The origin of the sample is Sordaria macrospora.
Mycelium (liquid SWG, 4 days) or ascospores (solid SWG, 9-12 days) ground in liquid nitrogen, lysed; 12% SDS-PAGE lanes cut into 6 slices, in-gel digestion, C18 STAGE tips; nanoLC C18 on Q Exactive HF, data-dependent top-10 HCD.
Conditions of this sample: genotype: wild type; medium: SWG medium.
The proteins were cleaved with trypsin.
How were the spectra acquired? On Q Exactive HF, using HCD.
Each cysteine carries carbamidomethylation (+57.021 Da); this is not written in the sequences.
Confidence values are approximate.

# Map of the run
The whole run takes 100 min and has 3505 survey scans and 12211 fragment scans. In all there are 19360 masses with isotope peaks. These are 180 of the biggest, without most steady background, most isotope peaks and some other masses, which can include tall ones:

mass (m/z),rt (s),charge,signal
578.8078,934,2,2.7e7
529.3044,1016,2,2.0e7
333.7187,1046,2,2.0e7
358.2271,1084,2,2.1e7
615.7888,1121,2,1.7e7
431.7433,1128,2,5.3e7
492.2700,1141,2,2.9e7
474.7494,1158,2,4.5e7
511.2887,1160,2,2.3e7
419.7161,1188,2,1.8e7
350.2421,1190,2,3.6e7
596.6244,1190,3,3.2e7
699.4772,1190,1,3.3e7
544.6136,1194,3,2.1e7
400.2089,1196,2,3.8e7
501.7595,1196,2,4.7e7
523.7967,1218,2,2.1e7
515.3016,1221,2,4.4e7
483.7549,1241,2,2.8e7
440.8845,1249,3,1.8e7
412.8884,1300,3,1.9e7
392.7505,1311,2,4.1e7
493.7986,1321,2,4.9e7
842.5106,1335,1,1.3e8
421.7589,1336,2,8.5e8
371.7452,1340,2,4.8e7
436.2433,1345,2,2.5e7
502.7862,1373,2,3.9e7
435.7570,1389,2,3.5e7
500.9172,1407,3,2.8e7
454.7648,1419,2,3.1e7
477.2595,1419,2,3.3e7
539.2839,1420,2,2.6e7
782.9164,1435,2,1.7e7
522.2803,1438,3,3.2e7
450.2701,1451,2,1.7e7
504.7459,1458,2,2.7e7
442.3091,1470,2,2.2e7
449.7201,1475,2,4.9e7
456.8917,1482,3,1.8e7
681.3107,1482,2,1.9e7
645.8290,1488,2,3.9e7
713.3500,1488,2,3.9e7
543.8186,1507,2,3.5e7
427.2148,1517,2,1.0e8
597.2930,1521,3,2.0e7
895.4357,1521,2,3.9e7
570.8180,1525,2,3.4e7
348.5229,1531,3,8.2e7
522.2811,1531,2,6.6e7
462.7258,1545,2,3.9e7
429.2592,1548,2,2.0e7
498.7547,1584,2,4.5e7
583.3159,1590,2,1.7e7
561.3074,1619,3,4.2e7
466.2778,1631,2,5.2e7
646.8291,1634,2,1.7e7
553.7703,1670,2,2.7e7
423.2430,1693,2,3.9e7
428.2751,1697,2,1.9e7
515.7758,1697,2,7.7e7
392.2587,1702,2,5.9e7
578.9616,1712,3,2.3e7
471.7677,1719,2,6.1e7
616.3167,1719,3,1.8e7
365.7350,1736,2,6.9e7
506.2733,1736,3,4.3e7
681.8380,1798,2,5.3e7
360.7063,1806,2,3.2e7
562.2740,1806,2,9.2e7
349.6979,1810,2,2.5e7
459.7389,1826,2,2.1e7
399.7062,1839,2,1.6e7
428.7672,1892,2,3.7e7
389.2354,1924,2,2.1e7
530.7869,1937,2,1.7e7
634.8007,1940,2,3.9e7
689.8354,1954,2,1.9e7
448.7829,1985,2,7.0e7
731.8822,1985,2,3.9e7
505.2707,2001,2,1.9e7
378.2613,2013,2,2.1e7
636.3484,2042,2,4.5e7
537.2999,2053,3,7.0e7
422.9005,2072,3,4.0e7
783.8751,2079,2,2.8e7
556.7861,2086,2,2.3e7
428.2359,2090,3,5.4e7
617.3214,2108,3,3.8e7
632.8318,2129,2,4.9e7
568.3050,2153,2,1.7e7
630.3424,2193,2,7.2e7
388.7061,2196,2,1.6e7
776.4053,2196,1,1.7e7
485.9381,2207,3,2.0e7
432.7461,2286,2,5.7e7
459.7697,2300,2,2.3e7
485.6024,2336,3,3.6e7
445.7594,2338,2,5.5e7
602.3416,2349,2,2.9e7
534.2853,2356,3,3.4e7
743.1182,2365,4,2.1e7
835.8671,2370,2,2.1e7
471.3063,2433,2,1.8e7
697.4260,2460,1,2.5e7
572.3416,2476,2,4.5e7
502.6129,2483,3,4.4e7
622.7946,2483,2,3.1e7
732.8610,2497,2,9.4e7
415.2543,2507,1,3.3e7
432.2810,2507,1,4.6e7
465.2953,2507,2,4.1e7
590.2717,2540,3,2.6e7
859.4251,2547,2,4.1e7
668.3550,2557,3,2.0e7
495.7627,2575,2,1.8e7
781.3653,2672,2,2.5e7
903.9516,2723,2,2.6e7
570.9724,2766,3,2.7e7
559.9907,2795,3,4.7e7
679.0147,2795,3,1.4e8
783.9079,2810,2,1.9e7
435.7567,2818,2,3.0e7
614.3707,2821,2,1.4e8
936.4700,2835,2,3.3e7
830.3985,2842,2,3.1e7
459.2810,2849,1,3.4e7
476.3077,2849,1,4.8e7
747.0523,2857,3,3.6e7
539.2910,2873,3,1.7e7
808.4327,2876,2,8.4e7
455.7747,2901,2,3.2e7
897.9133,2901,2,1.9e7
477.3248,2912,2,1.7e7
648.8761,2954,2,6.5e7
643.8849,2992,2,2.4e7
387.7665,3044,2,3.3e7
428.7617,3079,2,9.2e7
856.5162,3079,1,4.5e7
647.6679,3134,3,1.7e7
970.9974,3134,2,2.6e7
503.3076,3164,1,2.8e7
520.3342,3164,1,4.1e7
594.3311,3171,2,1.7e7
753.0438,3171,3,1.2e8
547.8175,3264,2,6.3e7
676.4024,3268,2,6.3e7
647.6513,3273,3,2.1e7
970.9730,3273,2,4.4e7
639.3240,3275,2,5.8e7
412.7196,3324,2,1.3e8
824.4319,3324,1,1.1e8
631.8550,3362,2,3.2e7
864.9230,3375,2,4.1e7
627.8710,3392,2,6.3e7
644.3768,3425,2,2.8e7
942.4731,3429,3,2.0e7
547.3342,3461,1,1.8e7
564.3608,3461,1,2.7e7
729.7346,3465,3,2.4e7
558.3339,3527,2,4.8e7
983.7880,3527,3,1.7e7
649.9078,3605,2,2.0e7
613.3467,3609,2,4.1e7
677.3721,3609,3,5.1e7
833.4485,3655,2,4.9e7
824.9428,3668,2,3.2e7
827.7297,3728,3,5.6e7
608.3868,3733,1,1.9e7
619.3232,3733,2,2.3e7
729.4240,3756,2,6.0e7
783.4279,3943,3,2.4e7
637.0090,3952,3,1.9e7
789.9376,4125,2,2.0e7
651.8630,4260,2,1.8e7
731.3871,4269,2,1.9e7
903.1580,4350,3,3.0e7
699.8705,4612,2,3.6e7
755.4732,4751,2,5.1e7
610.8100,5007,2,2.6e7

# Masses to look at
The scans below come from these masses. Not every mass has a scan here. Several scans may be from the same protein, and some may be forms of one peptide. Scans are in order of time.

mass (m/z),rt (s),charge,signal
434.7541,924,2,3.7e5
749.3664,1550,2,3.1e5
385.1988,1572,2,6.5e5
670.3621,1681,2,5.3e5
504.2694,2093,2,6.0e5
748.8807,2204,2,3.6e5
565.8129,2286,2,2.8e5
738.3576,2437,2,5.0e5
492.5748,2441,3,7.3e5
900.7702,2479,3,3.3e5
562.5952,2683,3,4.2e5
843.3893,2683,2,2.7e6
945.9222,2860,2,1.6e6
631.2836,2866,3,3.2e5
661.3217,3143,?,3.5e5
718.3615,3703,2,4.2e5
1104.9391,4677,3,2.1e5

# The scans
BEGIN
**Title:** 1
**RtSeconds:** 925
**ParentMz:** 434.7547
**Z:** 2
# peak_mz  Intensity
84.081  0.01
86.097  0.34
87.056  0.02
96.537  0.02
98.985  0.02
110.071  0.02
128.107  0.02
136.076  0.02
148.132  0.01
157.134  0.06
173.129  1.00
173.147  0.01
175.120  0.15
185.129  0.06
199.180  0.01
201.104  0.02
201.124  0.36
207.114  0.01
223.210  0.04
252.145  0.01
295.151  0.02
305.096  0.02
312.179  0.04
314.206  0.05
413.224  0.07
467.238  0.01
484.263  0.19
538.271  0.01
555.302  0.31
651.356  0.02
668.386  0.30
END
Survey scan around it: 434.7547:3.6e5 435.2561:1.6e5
Rank 1: SILAATHR
Chance of being right: 99%
Competing matches: -
Source protein: Proteasome subunit beta (SMACR_02780, A0A8S8ZVE2)
Labelled peaks: 175.120 -> y1 | 312.179 -> y2 | 413.224 -> y3 | 484.263 -> y4 | 555.302 -> y5 | 668.386 -> y6 | 201.124 -> b2 | 314.206 -> b3 | 295.151 -> y2-17 | 467.238 -> y4-17 | 538.271 -> y5-17 | 651.356 -> y6-17 | 173.129 -> a2 | 157.134 -> internal-LA-28 | 185.129 -> internal-LA | 86.097 -> L/I immonium | 110.071 -> H immonium

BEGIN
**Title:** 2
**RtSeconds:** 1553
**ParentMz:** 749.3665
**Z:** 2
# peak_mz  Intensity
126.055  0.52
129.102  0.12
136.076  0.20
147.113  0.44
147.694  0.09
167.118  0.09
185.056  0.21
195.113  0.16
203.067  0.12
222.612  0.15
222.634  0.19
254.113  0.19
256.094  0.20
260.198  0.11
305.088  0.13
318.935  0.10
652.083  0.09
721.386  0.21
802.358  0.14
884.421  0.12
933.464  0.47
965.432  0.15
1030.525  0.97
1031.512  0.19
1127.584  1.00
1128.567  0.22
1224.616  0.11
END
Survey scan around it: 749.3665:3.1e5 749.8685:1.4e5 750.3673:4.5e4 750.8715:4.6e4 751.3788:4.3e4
Rank 1: DSAPPPPDSPNYIK
Chance of being right: 99%
Competing matches: -
Source protein: Uncharacterized protein (SMACR_05815, A0A8S8ZLB7)
Labelled peaks: 147.113 -> y1 | 260.198 -> y2 | 721.386 -> y6 | 933.464 -> y8 | 1030.525 -> y9 | 1127.584 -> y10 | 1224.616 -> y11 | 203.067 -> b2 | 129.102 -> y1-18 | 185.056 -> b2-18 | 256.094 -> b3-18 | 167.118 -> internal-PP-28 | 195.113 -> internal-PP | 136.076 -> Y immonium

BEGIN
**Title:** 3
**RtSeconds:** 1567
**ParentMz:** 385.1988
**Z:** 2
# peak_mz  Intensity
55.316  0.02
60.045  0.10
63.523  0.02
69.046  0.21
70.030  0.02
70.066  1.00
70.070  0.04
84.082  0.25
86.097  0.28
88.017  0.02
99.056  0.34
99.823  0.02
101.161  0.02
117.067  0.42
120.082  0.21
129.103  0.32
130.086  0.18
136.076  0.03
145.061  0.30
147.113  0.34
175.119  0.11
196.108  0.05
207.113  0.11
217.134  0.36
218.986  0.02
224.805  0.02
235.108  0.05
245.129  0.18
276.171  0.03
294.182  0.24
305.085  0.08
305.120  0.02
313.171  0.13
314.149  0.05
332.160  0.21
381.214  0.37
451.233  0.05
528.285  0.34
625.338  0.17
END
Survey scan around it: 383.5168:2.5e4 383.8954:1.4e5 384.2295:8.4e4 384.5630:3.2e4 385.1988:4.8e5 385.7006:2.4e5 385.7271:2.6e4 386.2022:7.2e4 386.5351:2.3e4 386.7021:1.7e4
Rank 1: GSPFSFK
Chance of being right: 99%
Competing matches: -
Source protein: peptidylprolyl isomerase (SMACR_07387, A0A8S8ZNB5)
Labelled peaks: 147.113 -> y1 | 294.182 -> y2 | 381.214 -> y3 | 528.285 -> y4 | 625.338 -> y5 | 313.171 -> y5^2+ | 145.061 -> b2 | 129.103 -> y1-18 | 130.086 -> y1-17 | 276.171 -> y2-18 | 117.067 -> a2 | 207.113 -> internal-FS-28 | 217.134 -> internal-PF-28 | 235.108 -> internal-FS | 245.129 -> internal-PF | 314.149 -> internal-SPF-18 | 332.160 -> internal-SPF | 60.045 -> S immonium | 70.066 -> P immonium | 84.082 -> K-17 immonium | 120.082 -> F immonium

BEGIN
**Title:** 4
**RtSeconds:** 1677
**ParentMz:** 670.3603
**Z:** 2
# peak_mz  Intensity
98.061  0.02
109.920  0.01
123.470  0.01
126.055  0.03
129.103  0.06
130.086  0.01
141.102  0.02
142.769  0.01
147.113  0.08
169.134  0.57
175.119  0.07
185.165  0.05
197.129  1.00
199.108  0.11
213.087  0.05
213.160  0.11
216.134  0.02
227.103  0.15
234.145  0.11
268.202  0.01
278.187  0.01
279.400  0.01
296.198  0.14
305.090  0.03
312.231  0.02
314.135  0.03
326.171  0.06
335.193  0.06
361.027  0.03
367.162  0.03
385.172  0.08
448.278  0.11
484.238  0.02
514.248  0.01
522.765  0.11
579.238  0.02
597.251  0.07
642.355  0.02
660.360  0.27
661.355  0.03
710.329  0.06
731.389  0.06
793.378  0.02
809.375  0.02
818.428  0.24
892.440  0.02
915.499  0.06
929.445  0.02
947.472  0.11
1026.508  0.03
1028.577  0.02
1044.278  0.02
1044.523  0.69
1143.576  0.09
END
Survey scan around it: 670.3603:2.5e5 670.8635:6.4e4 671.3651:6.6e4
Rank 1: VPVPESAPDITSK
Chance of being right: 99%
Competing matches: -
Source protein: Ribosomal protein YmL11, mitochondrial (SMACR_07335, A0A8S8ZH81)
Labelled peaks: 147.113 -> y1 | 234.145 -> y2 | 335.193 -> y3 | 448.278 -> y4 | 660.360 -> y6 | 731.389 -> y7 | 818.428 -> y8 | 947.472 -> y9 | 1044.523 -> y10 | 522.765 -> y10^2+ | 197.129 -> b2 | 296.198 -> b3 | 892.440 -> b9 | 129.103 -> y1-18 | 130.086 -> y1-17 | 216.134 -> y2-18 | 642.355 -> y6-18 | 1026.508 -> y10-18 | 514.248 -> y10-17^2+ | 278.187 -> b3-18 | 169.134 -> a2 | 268.202 -> a3 | 661.355 -> parent-18^2+ | 199.108 -> internal-PE-28 | 213.087 -> internal-PD | 227.103 -> internal-PE | 314.135 -> internal-PES | 326.171 -> internal-VPE | 385.172 -> internal-PESA | 597.251 -> internal-PESAPD

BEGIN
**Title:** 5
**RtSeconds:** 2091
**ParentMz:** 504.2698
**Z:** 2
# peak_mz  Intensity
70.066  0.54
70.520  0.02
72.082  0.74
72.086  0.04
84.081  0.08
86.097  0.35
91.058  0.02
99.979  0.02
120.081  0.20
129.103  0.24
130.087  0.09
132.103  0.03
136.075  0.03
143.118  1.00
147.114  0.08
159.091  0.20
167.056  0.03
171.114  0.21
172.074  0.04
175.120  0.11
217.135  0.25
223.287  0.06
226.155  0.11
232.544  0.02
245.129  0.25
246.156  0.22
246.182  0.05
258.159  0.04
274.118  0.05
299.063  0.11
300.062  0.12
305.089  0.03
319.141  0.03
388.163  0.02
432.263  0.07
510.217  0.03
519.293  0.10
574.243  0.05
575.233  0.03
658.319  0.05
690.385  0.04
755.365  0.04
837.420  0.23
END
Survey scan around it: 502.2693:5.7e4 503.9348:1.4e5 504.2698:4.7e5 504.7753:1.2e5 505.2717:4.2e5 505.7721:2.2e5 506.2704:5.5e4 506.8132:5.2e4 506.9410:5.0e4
Rank 1: AVGNFSWVK
Chance of being right: 98%
Competing matches: -
Source protein: Uncharacterized protein (SMACR_06561, A0A8S8ZXB7)
Labelled peaks: 147.114 -> y1 | 246.182 -> y2 | 432.263 -> y3 | 519.293 -> y4 | 837.420 -> y7 | 171.114 -> b2 | 129.103 -> y1-18 | 130.087 -> y1-17 | 143.118 -> a2 | 172.074 -> internal-GN | 274.118 -> internal-SW | 319.141 -> internal-GNF | 72.082 -> V immonium | 84.081 -> K-17 immonium | 120.081 -> F immonium | 159.091 -> W immonium

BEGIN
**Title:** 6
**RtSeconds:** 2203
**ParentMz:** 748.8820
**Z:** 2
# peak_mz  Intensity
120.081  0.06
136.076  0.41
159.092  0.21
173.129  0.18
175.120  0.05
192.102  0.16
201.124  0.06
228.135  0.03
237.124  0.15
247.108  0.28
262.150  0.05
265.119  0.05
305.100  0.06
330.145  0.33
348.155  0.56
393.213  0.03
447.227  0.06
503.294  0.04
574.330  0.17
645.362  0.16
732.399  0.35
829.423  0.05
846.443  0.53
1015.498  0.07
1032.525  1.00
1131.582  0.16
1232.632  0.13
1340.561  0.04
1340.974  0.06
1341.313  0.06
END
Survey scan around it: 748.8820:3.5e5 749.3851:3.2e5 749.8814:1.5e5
Rank 1: YTTVWNSAALQSR
Chance of being right: 99%
Competing matches: -
Source protein: Uncharacterized protein (SMACR_06561, A0A8S8ZXB7)
Labelled peaks: 175.120 -> y1 | 262.150 -> y2 | 503.294 -> y4 | 574.330 -> y5 | 645.362 -> y6 | 732.399 -> y7 | 846.443 -> y8 | 1032.525 -> y9 | 1131.582 -> y10 | 1232.632 -> y11 | 265.119 -> b2 | 829.423 -> y8-17 | 1015.498 -> y9-17 | 247.108 -> b2-18 | 348.155 -> b3-18 | 447.227 -> b4-18 | 237.124 -> a2 | 173.129 -> internal-TV-28 | 201.124 -> internal-TV | 136.076 -> Y immonium | 159.092 -> W immonium

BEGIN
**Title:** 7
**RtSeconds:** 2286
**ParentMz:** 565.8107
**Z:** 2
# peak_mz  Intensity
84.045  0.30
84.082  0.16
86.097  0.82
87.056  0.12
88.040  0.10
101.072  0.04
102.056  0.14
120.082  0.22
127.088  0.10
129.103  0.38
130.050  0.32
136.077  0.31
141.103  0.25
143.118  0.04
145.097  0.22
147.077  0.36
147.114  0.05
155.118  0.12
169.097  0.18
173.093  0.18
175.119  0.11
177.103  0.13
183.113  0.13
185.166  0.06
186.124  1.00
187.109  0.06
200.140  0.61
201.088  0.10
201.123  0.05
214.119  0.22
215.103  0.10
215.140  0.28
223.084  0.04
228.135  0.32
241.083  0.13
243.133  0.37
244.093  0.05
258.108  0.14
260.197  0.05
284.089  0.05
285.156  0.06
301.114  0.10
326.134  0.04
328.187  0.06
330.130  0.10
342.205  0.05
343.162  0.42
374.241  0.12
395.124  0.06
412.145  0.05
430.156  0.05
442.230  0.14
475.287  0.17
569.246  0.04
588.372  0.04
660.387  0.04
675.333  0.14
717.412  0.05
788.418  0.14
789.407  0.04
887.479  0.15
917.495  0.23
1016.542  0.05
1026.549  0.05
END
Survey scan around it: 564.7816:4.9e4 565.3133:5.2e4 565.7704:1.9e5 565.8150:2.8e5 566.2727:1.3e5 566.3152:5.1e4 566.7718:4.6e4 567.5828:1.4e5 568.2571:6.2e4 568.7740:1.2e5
Rank 1: NVAEELTGGKL
Chance of being right: 99%
Competing matches: -
Source protein: Uncharacterized protein (SMACR_05815, A0A8S8ZLB7)
Labelled peaks: 260.197 -> y2 | 374.241 -> y4 | 475.287 -> y5 | 588.372 -> y6 | 717.412 -> y7 | 917.495 -> y9 | 214.119 -> b2 | 285.156 -> b3 | 87.056 -> a1 | 186.124 -> a2 | 330.130 -> internal-AEE | 84.045 -> E-18 immonium | 84.082 -> K-17 immonium | 86.097 -> L/I immonium | 102.056 -> E immonium

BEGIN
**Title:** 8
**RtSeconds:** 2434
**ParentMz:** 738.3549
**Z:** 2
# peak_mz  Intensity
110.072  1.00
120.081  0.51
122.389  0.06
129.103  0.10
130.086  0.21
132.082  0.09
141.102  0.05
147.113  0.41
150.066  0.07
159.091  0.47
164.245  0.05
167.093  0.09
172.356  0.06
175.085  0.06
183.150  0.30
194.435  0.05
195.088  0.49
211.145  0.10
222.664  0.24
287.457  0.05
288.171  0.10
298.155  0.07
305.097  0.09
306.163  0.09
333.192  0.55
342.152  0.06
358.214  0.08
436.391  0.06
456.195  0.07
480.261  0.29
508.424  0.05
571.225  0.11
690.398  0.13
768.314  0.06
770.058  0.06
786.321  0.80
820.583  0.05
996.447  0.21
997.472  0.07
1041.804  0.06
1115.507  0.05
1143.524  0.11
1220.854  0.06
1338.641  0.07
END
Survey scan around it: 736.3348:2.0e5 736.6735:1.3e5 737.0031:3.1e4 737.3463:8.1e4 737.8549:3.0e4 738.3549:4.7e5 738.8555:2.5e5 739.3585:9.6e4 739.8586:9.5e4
Rank 1: HGFNDTNPIFWK
Chance of being right: 90%
Competing matches: -
Source protein: Proteasome subunit beta (SMACR_02780, A0A8S8ZVE2)
Labelled peaks: 147.113 -> y1 | 333.192 -> y2 | 480.261 -> y3 | 690.398 -> y5 | 1338.641 -> y11 | 195.088 -> b2 | 342.152 -> b3 | 456.195 -> b4 | 571.225 -> b5 | 786.321 -> b7 | 996.447 -> b9 | 1143.524 -> b10 | 129.103 -> y1-18 | 130.086 -> y1-17 | 768.314 -> b7-18 | 167.093 -> a2 | 183.150 -> internal-PI-28 | 211.145 -> internal-PI | 358.214 -> internal-PIF | 110.072 -> H immonium | 120.081 -> F immonium | 159.091 -> W immonium

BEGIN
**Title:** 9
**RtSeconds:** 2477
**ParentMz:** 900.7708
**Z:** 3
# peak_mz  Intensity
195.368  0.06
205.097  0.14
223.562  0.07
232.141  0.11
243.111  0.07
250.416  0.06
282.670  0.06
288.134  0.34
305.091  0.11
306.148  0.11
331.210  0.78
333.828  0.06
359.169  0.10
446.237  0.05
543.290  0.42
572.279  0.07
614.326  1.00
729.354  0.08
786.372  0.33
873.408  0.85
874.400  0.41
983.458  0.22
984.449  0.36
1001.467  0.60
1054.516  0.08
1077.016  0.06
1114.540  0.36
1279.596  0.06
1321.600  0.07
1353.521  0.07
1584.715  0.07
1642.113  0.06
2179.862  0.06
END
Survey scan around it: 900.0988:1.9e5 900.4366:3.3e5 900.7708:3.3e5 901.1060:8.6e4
Rank 1: GFTAGLDIHAASSNNQLQSGDAPDVGR picked at isotope +2
Chance of being right: 90%
Competing matches: GFTAGLDIHAASSN[Deamidated]NQLQSGDAPDVGR picked at isotope +1 (5%)
The 1 Da shift has two readings: isotope or deamidation.
Source protein: Uncharacterized protein (SMACR_06561, A0A8S8ZXB7)
Labelled peaks (first sequence): 232.141 -> y2 | 331.210 -> y3 | 446.237 -> y4 | 543.290 -> y5 | 614.326 -> y6 | 729.354 -> y7 | 786.372 -> y8 | 873.408 -> y9 | 1001.467 -> y10 | 205.097 -> b2 | 306.148 -> b3 | 983.458 -> y10-18 | 984.449 -> y10-17 | 288.134 -> b3-18 | 359.169 -> b4-18 | 243.111 -> internal-NQ

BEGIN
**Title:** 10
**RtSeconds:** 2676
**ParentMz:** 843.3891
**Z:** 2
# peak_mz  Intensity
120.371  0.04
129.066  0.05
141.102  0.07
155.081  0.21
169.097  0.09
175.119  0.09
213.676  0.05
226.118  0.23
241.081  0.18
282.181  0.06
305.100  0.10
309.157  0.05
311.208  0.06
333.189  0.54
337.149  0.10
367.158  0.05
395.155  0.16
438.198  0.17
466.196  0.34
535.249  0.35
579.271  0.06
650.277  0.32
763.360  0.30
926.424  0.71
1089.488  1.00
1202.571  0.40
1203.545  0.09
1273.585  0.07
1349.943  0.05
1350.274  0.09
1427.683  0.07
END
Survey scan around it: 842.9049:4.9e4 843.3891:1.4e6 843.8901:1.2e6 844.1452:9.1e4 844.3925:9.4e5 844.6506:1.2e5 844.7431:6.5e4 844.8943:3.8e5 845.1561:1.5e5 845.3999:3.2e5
Rank 1: EEGPALYYIDSDGTR
Chance of being right: 99%
Competing matches: -
Source protein: Proteasome subunit beta (SMACR_02780, A0A8S8ZVE2)
Labelled peaks: 175.119 -> y1 | 333.189 -> y3 | 535.249 -> y5 | 650.277 -> y6 | 763.360 -> y7 | 926.424 -> y8 | 1089.488 -> y9 | 1202.571 -> y10 | 1427.683 -> y13 | 241.081 -> b2-18 | 395.155 -> b4-18 | 466.196 -> b5-18 | 141.102 -> internal-PA-28 | 155.081 -> internal-GP | 169.097 -> internal-PA | 226.118 -> internal-GPA | 282.181 -> internal-PAL

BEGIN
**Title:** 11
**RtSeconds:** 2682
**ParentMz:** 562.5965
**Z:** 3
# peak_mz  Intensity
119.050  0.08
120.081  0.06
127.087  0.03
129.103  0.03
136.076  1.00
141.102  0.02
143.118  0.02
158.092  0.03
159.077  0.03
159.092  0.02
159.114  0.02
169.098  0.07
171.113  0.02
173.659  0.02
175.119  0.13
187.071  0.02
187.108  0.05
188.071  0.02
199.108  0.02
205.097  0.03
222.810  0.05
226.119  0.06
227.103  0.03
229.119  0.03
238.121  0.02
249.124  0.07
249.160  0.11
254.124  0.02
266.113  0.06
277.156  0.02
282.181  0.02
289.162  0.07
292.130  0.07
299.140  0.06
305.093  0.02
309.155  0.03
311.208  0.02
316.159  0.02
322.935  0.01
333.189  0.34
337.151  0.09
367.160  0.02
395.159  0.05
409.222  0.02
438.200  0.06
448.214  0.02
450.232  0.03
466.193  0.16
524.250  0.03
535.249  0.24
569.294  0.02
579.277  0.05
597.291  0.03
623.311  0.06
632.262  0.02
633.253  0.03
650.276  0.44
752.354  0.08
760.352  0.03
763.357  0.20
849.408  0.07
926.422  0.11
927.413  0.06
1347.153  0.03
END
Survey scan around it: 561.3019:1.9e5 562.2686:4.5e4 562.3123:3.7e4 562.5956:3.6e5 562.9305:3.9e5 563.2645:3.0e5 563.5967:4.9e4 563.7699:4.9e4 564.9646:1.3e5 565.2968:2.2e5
The same neutral mass as scan 10, in a different charge state and at about the same time. The peaks in common include scan 10's y1, y3, y5, y6, y7 and y8.
Rank 1: EEGPALYYIDSDGTR
Chance of being right: 99%
Competing matches: -
Source protein: Proteasome subunit beta (SMACR_02780, A0A8S8ZVE2)
Labelled peaks: 175.119 -> y1 | 333.189 -> y3 | 448.214 -> y4 | 535.249 -> y5 | 650.276 -> y6 | 763.357 -> y7 | 926.422 -> y8 | 597.291 -> b6 | 760.352 -> b7 | 158.092 -> y1-17 | 316.159 -> y3-17 | 632.262 -> y6-18 | 633.253 -> y6-17 | 395.159 -> b4-18 | 466.193 -> b5-18 | 579.277 -> b6-18 | 569.294 -> a6 | 141.102 -> internal-PA-28 | 159.077 -> internal-GT | 169.098 -> internal-PA | 187.071 -> internal-EG | 226.119 -> internal-GPA | 229.119 -> internal-ID | 249.160 -> internal-LY-28 | 277.156 -> internal-LY | 282.181 -> internal-PAL | 136.076 -> Y immonium

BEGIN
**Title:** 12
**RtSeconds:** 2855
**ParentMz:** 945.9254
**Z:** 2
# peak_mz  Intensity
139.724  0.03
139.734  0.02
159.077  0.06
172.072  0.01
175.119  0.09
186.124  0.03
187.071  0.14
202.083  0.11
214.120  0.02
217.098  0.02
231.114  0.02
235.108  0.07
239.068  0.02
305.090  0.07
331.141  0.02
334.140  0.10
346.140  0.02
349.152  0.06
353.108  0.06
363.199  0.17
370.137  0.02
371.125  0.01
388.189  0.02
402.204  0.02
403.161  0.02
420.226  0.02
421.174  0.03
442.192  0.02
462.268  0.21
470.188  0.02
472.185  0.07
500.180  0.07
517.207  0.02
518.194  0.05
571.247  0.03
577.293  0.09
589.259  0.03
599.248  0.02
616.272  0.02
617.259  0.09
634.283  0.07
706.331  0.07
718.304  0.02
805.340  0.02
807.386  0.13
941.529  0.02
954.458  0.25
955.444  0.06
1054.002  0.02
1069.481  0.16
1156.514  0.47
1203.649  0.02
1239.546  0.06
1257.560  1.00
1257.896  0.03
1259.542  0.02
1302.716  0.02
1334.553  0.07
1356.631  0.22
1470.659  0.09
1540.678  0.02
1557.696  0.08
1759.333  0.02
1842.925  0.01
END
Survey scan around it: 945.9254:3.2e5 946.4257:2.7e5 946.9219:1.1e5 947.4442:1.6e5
Rank 1: GEFSNVTSDFTEDVSTR
Chance of being right: 99%
Competing matches: -
Source protein: Proteasome subunit beta (SMACR_02780, A0A8S8ZVE2)
Labelled peaks: 175.119 -> y1 | 363.199 -> y3 | 462.268 -> y4 | 577.293 -> y5 | 706.331 -> y6 | 807.386 -> y7 | 954.458 -> y8 | 1069.481 -> y9 | 1156.514 -> y10 | 1257.560 -> y11 | 1356.631 -> y12 | 1557.696 -> y14 | 187.071 -> b2 | 334.140 -> b3 | 421.174 -> b4 | 634.283 -> b6 | 1239.546 -> y11-18 | 1540.678 -> y14-17 | 403.161 -> b4-18 | 517.207 -> b5-18 | 518.194 -> b5-17 | 616.272 -> b6-18 | 617.259 -> b6-17 | 718.304 -> b7-17 | 805.340 -> b8-17 | 159.077 -> a2 | 186.124 -> internal-NV-28 | 202.083 -> internal-SN | 214.120 -> internal-NV | 217.098 -> internal-FS-18 | 235.108 -> internal-FS | 331.141 -> internal-FSN-18 | 349.152 -> internal-FSN

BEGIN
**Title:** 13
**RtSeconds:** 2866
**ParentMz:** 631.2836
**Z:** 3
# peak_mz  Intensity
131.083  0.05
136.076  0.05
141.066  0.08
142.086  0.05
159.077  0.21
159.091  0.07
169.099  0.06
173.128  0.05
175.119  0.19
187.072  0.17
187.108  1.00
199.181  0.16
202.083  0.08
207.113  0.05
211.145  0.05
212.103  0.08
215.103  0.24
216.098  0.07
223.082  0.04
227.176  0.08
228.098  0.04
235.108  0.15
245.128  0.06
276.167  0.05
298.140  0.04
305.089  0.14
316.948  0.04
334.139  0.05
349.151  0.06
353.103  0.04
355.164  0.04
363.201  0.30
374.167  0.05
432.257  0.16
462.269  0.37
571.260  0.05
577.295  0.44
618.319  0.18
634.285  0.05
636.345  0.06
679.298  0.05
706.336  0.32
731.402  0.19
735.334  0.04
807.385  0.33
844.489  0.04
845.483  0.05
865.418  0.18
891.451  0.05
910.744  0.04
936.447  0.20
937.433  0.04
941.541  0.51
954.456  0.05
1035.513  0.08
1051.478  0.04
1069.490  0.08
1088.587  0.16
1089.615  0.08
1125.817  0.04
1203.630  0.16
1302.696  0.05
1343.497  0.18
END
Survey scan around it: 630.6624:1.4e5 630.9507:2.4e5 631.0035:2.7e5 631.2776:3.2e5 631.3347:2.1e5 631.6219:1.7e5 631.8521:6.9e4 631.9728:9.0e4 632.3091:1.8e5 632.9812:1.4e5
Rank 1: GEFSNVTSDFTEDVSTR picked at isotope +1
Chance of being right: 99%
Competing matches: -
Source protein: Proteasome subunit beta (SMACR_02780, A0A8S8ZVE2)
Labelled peaks: 175.119 -> y1 | 276.167 -> y2 | 363.201 -> y3 | 462.269 -> y4 | 577.295 -> y5 | 706.336 -> y6 | 807.385 -> y7 | 954.456 -> y8 | 1069.490 -> y9 | 187.072 -> b2 | 334.139 -> b3 | 634.285 -> b6 | 735.334 -> b7 | 936.447 -> y8-18 | 937.433 -> y8-17 | 1051.478 -> y9-18 | 159.077 -> a2 | 349.151 -> internal-FSN

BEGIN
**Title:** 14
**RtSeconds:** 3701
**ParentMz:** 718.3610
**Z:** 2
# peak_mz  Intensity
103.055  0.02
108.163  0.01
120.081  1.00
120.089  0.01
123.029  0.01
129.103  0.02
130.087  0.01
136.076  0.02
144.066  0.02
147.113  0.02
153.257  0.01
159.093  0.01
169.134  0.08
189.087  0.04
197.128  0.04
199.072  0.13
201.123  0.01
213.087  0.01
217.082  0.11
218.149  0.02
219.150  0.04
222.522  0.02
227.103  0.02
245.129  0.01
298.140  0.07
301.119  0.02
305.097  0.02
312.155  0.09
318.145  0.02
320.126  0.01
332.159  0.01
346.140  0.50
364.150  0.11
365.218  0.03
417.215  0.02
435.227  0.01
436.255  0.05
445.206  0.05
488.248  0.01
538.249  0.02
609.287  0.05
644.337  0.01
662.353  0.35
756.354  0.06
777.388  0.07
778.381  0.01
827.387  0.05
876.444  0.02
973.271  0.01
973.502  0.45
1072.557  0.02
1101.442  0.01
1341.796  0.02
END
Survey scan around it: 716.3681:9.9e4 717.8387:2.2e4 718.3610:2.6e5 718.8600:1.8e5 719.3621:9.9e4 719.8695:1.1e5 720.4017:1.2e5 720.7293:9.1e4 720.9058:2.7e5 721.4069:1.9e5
Rank 1: DTFVPVDPEAFAK
Chance of being right: 99%
Competing matches: -
Source protein: Uncharacterized protein (SMACR_05815, A0A8S8ZLB7)
Labelled peaks: 147.113 -> y1 | 218.149 -> y2 | 365.218 -> y3 | 436.255 -> y4 | 662.353 -> y6 | 777.388 -> y7 | 876.444 -> y8 | 973.502 -> y9 | 1072.557 -> y10 | 217.082 -> b2 | 364.150 -> b3 | 129.103 -> y1-18 | 130.087 -> y1-17 | 201.123 -> y2-17 | 644.337 -> y6-18 | 199.072 -> b2-18 | 346.140 -> b3-18 | 445.206 -> b4-18 | 756.354 -> b7-18 | 189.087 -> a2 | 169.134 -> internal-VP-28 | 197.128 -> internal-VP | 213.087 -> internal-DP | 227.103 -> internal-PE | 298.140 -> internal-PEA | 312.155 -> internal-PVD | 538.249 -> internal-PVDPE | 609.287 -> internal-PVDPEA | 120.081 -> F immonium

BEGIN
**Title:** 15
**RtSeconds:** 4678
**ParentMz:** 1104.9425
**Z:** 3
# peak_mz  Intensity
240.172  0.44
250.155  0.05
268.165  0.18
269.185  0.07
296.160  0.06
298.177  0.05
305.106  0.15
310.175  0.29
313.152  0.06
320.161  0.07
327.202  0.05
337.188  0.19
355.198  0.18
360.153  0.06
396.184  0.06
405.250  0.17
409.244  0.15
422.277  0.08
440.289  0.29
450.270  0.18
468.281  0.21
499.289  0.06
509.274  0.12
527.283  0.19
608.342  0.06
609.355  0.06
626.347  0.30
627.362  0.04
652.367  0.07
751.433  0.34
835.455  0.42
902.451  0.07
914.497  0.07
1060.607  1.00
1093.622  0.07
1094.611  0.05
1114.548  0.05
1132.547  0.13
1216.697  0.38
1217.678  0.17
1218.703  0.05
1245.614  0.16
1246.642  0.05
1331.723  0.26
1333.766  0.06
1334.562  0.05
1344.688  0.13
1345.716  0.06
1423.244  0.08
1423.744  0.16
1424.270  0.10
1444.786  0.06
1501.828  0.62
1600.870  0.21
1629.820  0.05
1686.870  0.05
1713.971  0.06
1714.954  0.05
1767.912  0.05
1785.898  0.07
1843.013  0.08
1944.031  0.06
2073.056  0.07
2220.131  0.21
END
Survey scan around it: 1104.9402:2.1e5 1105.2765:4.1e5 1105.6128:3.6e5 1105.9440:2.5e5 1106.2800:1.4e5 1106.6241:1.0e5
Rank 1: SIGPIPAGSTLVFETELVGIDGVPKPESIVYK
Chance of being right: 98%
Competing matches: -
Source protein: peptidylprolyl isomerase (SMACR_07387, A0A8S8ZNB5)
Labelled peaks: 310.175 -> y2 | 409.244 -> y3 | 609.355 -> y5 | 835.455 -> y7 | 1060.607 -> y9 | 1216.697 -> y11 | 1331.723 -> y12 | 1444.786 -> y13 | 1501.828 -> y14 | 1600.870 -> y15 | 1713.971 -> y16 | 1843.013 -> y17 | 1944.031 -> y18 | 1423.244 -> y27^2+ | 355.198 -> b4 | 468.281 -> b5 | 1093.622 -> b12 | 337.188 -> b4-18 | 450.270 -> b5-18 | 327.202 -> a4 | 440.289 -> a5 | 268.165 -> internal-IGP | 313.152 -> internal-PAGS | 422.277 -> internal-VPKP | 527.283 -> internal-PAGSTL | 652.367 -> internal-PKPESI | 1423.744 -> y27^2+ M+1

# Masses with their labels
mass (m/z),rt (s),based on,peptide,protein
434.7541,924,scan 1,SILAATHR,Proteasome subunit beta (A0A8S8ZVE2)
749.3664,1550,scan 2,DSAPPPPDSPNYIK,Uncharacterized protein (A0A8S8ZLB7)
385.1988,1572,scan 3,GSPFSFK,peptidylprolyl isomerase (A0A8S8ZNB5)
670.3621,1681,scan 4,VPVPESAPDITSK,"Ribosomal protein YmL11, mitochondrial (A0A8S8ZH81)"
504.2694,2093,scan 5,AVGNFSWVK,Uncharacterized protein (A0A8S8ZXB7)
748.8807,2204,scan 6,YTTVWNSAALQSR,Uncharacterized protein (A0A8S8ZXB7)
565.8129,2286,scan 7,NVAEELTGGKL,Uncharacterized protein (A0A8S8ZLB7)
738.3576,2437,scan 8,HGFNDTNPIFWK,Proteasome subunit beta (A0A8S8ZVE2)
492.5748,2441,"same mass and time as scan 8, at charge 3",HGFNDTNPIFWK,Proteasome subunit beta (A0A8S8ZVE2)
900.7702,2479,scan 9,GFTAGLDIHAASSNNQLQSGDAPDVGR picked at isotope +2,Uncharacterized protein (A0A8S8ZXB7)
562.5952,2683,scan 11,EEGPALYYIDSDGTR,Proteasome subunit beta (A0A8S8ZVE2)
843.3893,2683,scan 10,EEGPALYYIDSDGTR,Proteasome subunit beta (A0A8S8ZVE2)
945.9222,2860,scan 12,GEFSNVTSDFTEDVSTR,Proteasome subunit beta (A0A8S8ZVE2)
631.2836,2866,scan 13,GEFSNVTSDFTEDVSTR picked at isotope +1,Proteasome subunit beta (A0A8S8ZVE2)
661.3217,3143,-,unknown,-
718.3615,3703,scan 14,DTFVPVDPEAFAK,Uncharacterized protein (A0A8S8ZLB7)
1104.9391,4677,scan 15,SIGPIPAGSTLVFETELVGIDGVPKPESIVYK,peptidylprolyl isomerase (A0A8S8ZNB5)

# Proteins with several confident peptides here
- Scans 1, 8, 10, 11, 12 and 13: 4 peptides of Proteasome subunit beta (SMACR_02780, A0A8S8ZVE2). These scans cover residues 176-190, 229-236, 257-268 and 274-290 of its 291 residues.
- Scans 2, 7 and 14: 3 peptides of Uncharacterized protein (SMACR_05815, A0A8S8ZLB7). These scans cover residues 48-61, 171-183 and 287-297 of its 297 residues.
- Scans 3 and 15: 2 peptides of peptidylprolyl isomerase (SMACR_07387, A0A8S8ZNB5). These scans cover residues 80-86 and 123-154 of its 231 residues.
- Scans 5, 6 and 9: 3 peptides of Uncharacterized protein (SMACR_06561, A0A8S8ZXB7). These scans cover residues 73-99, 177-185 and 255-267 of its 287 residues.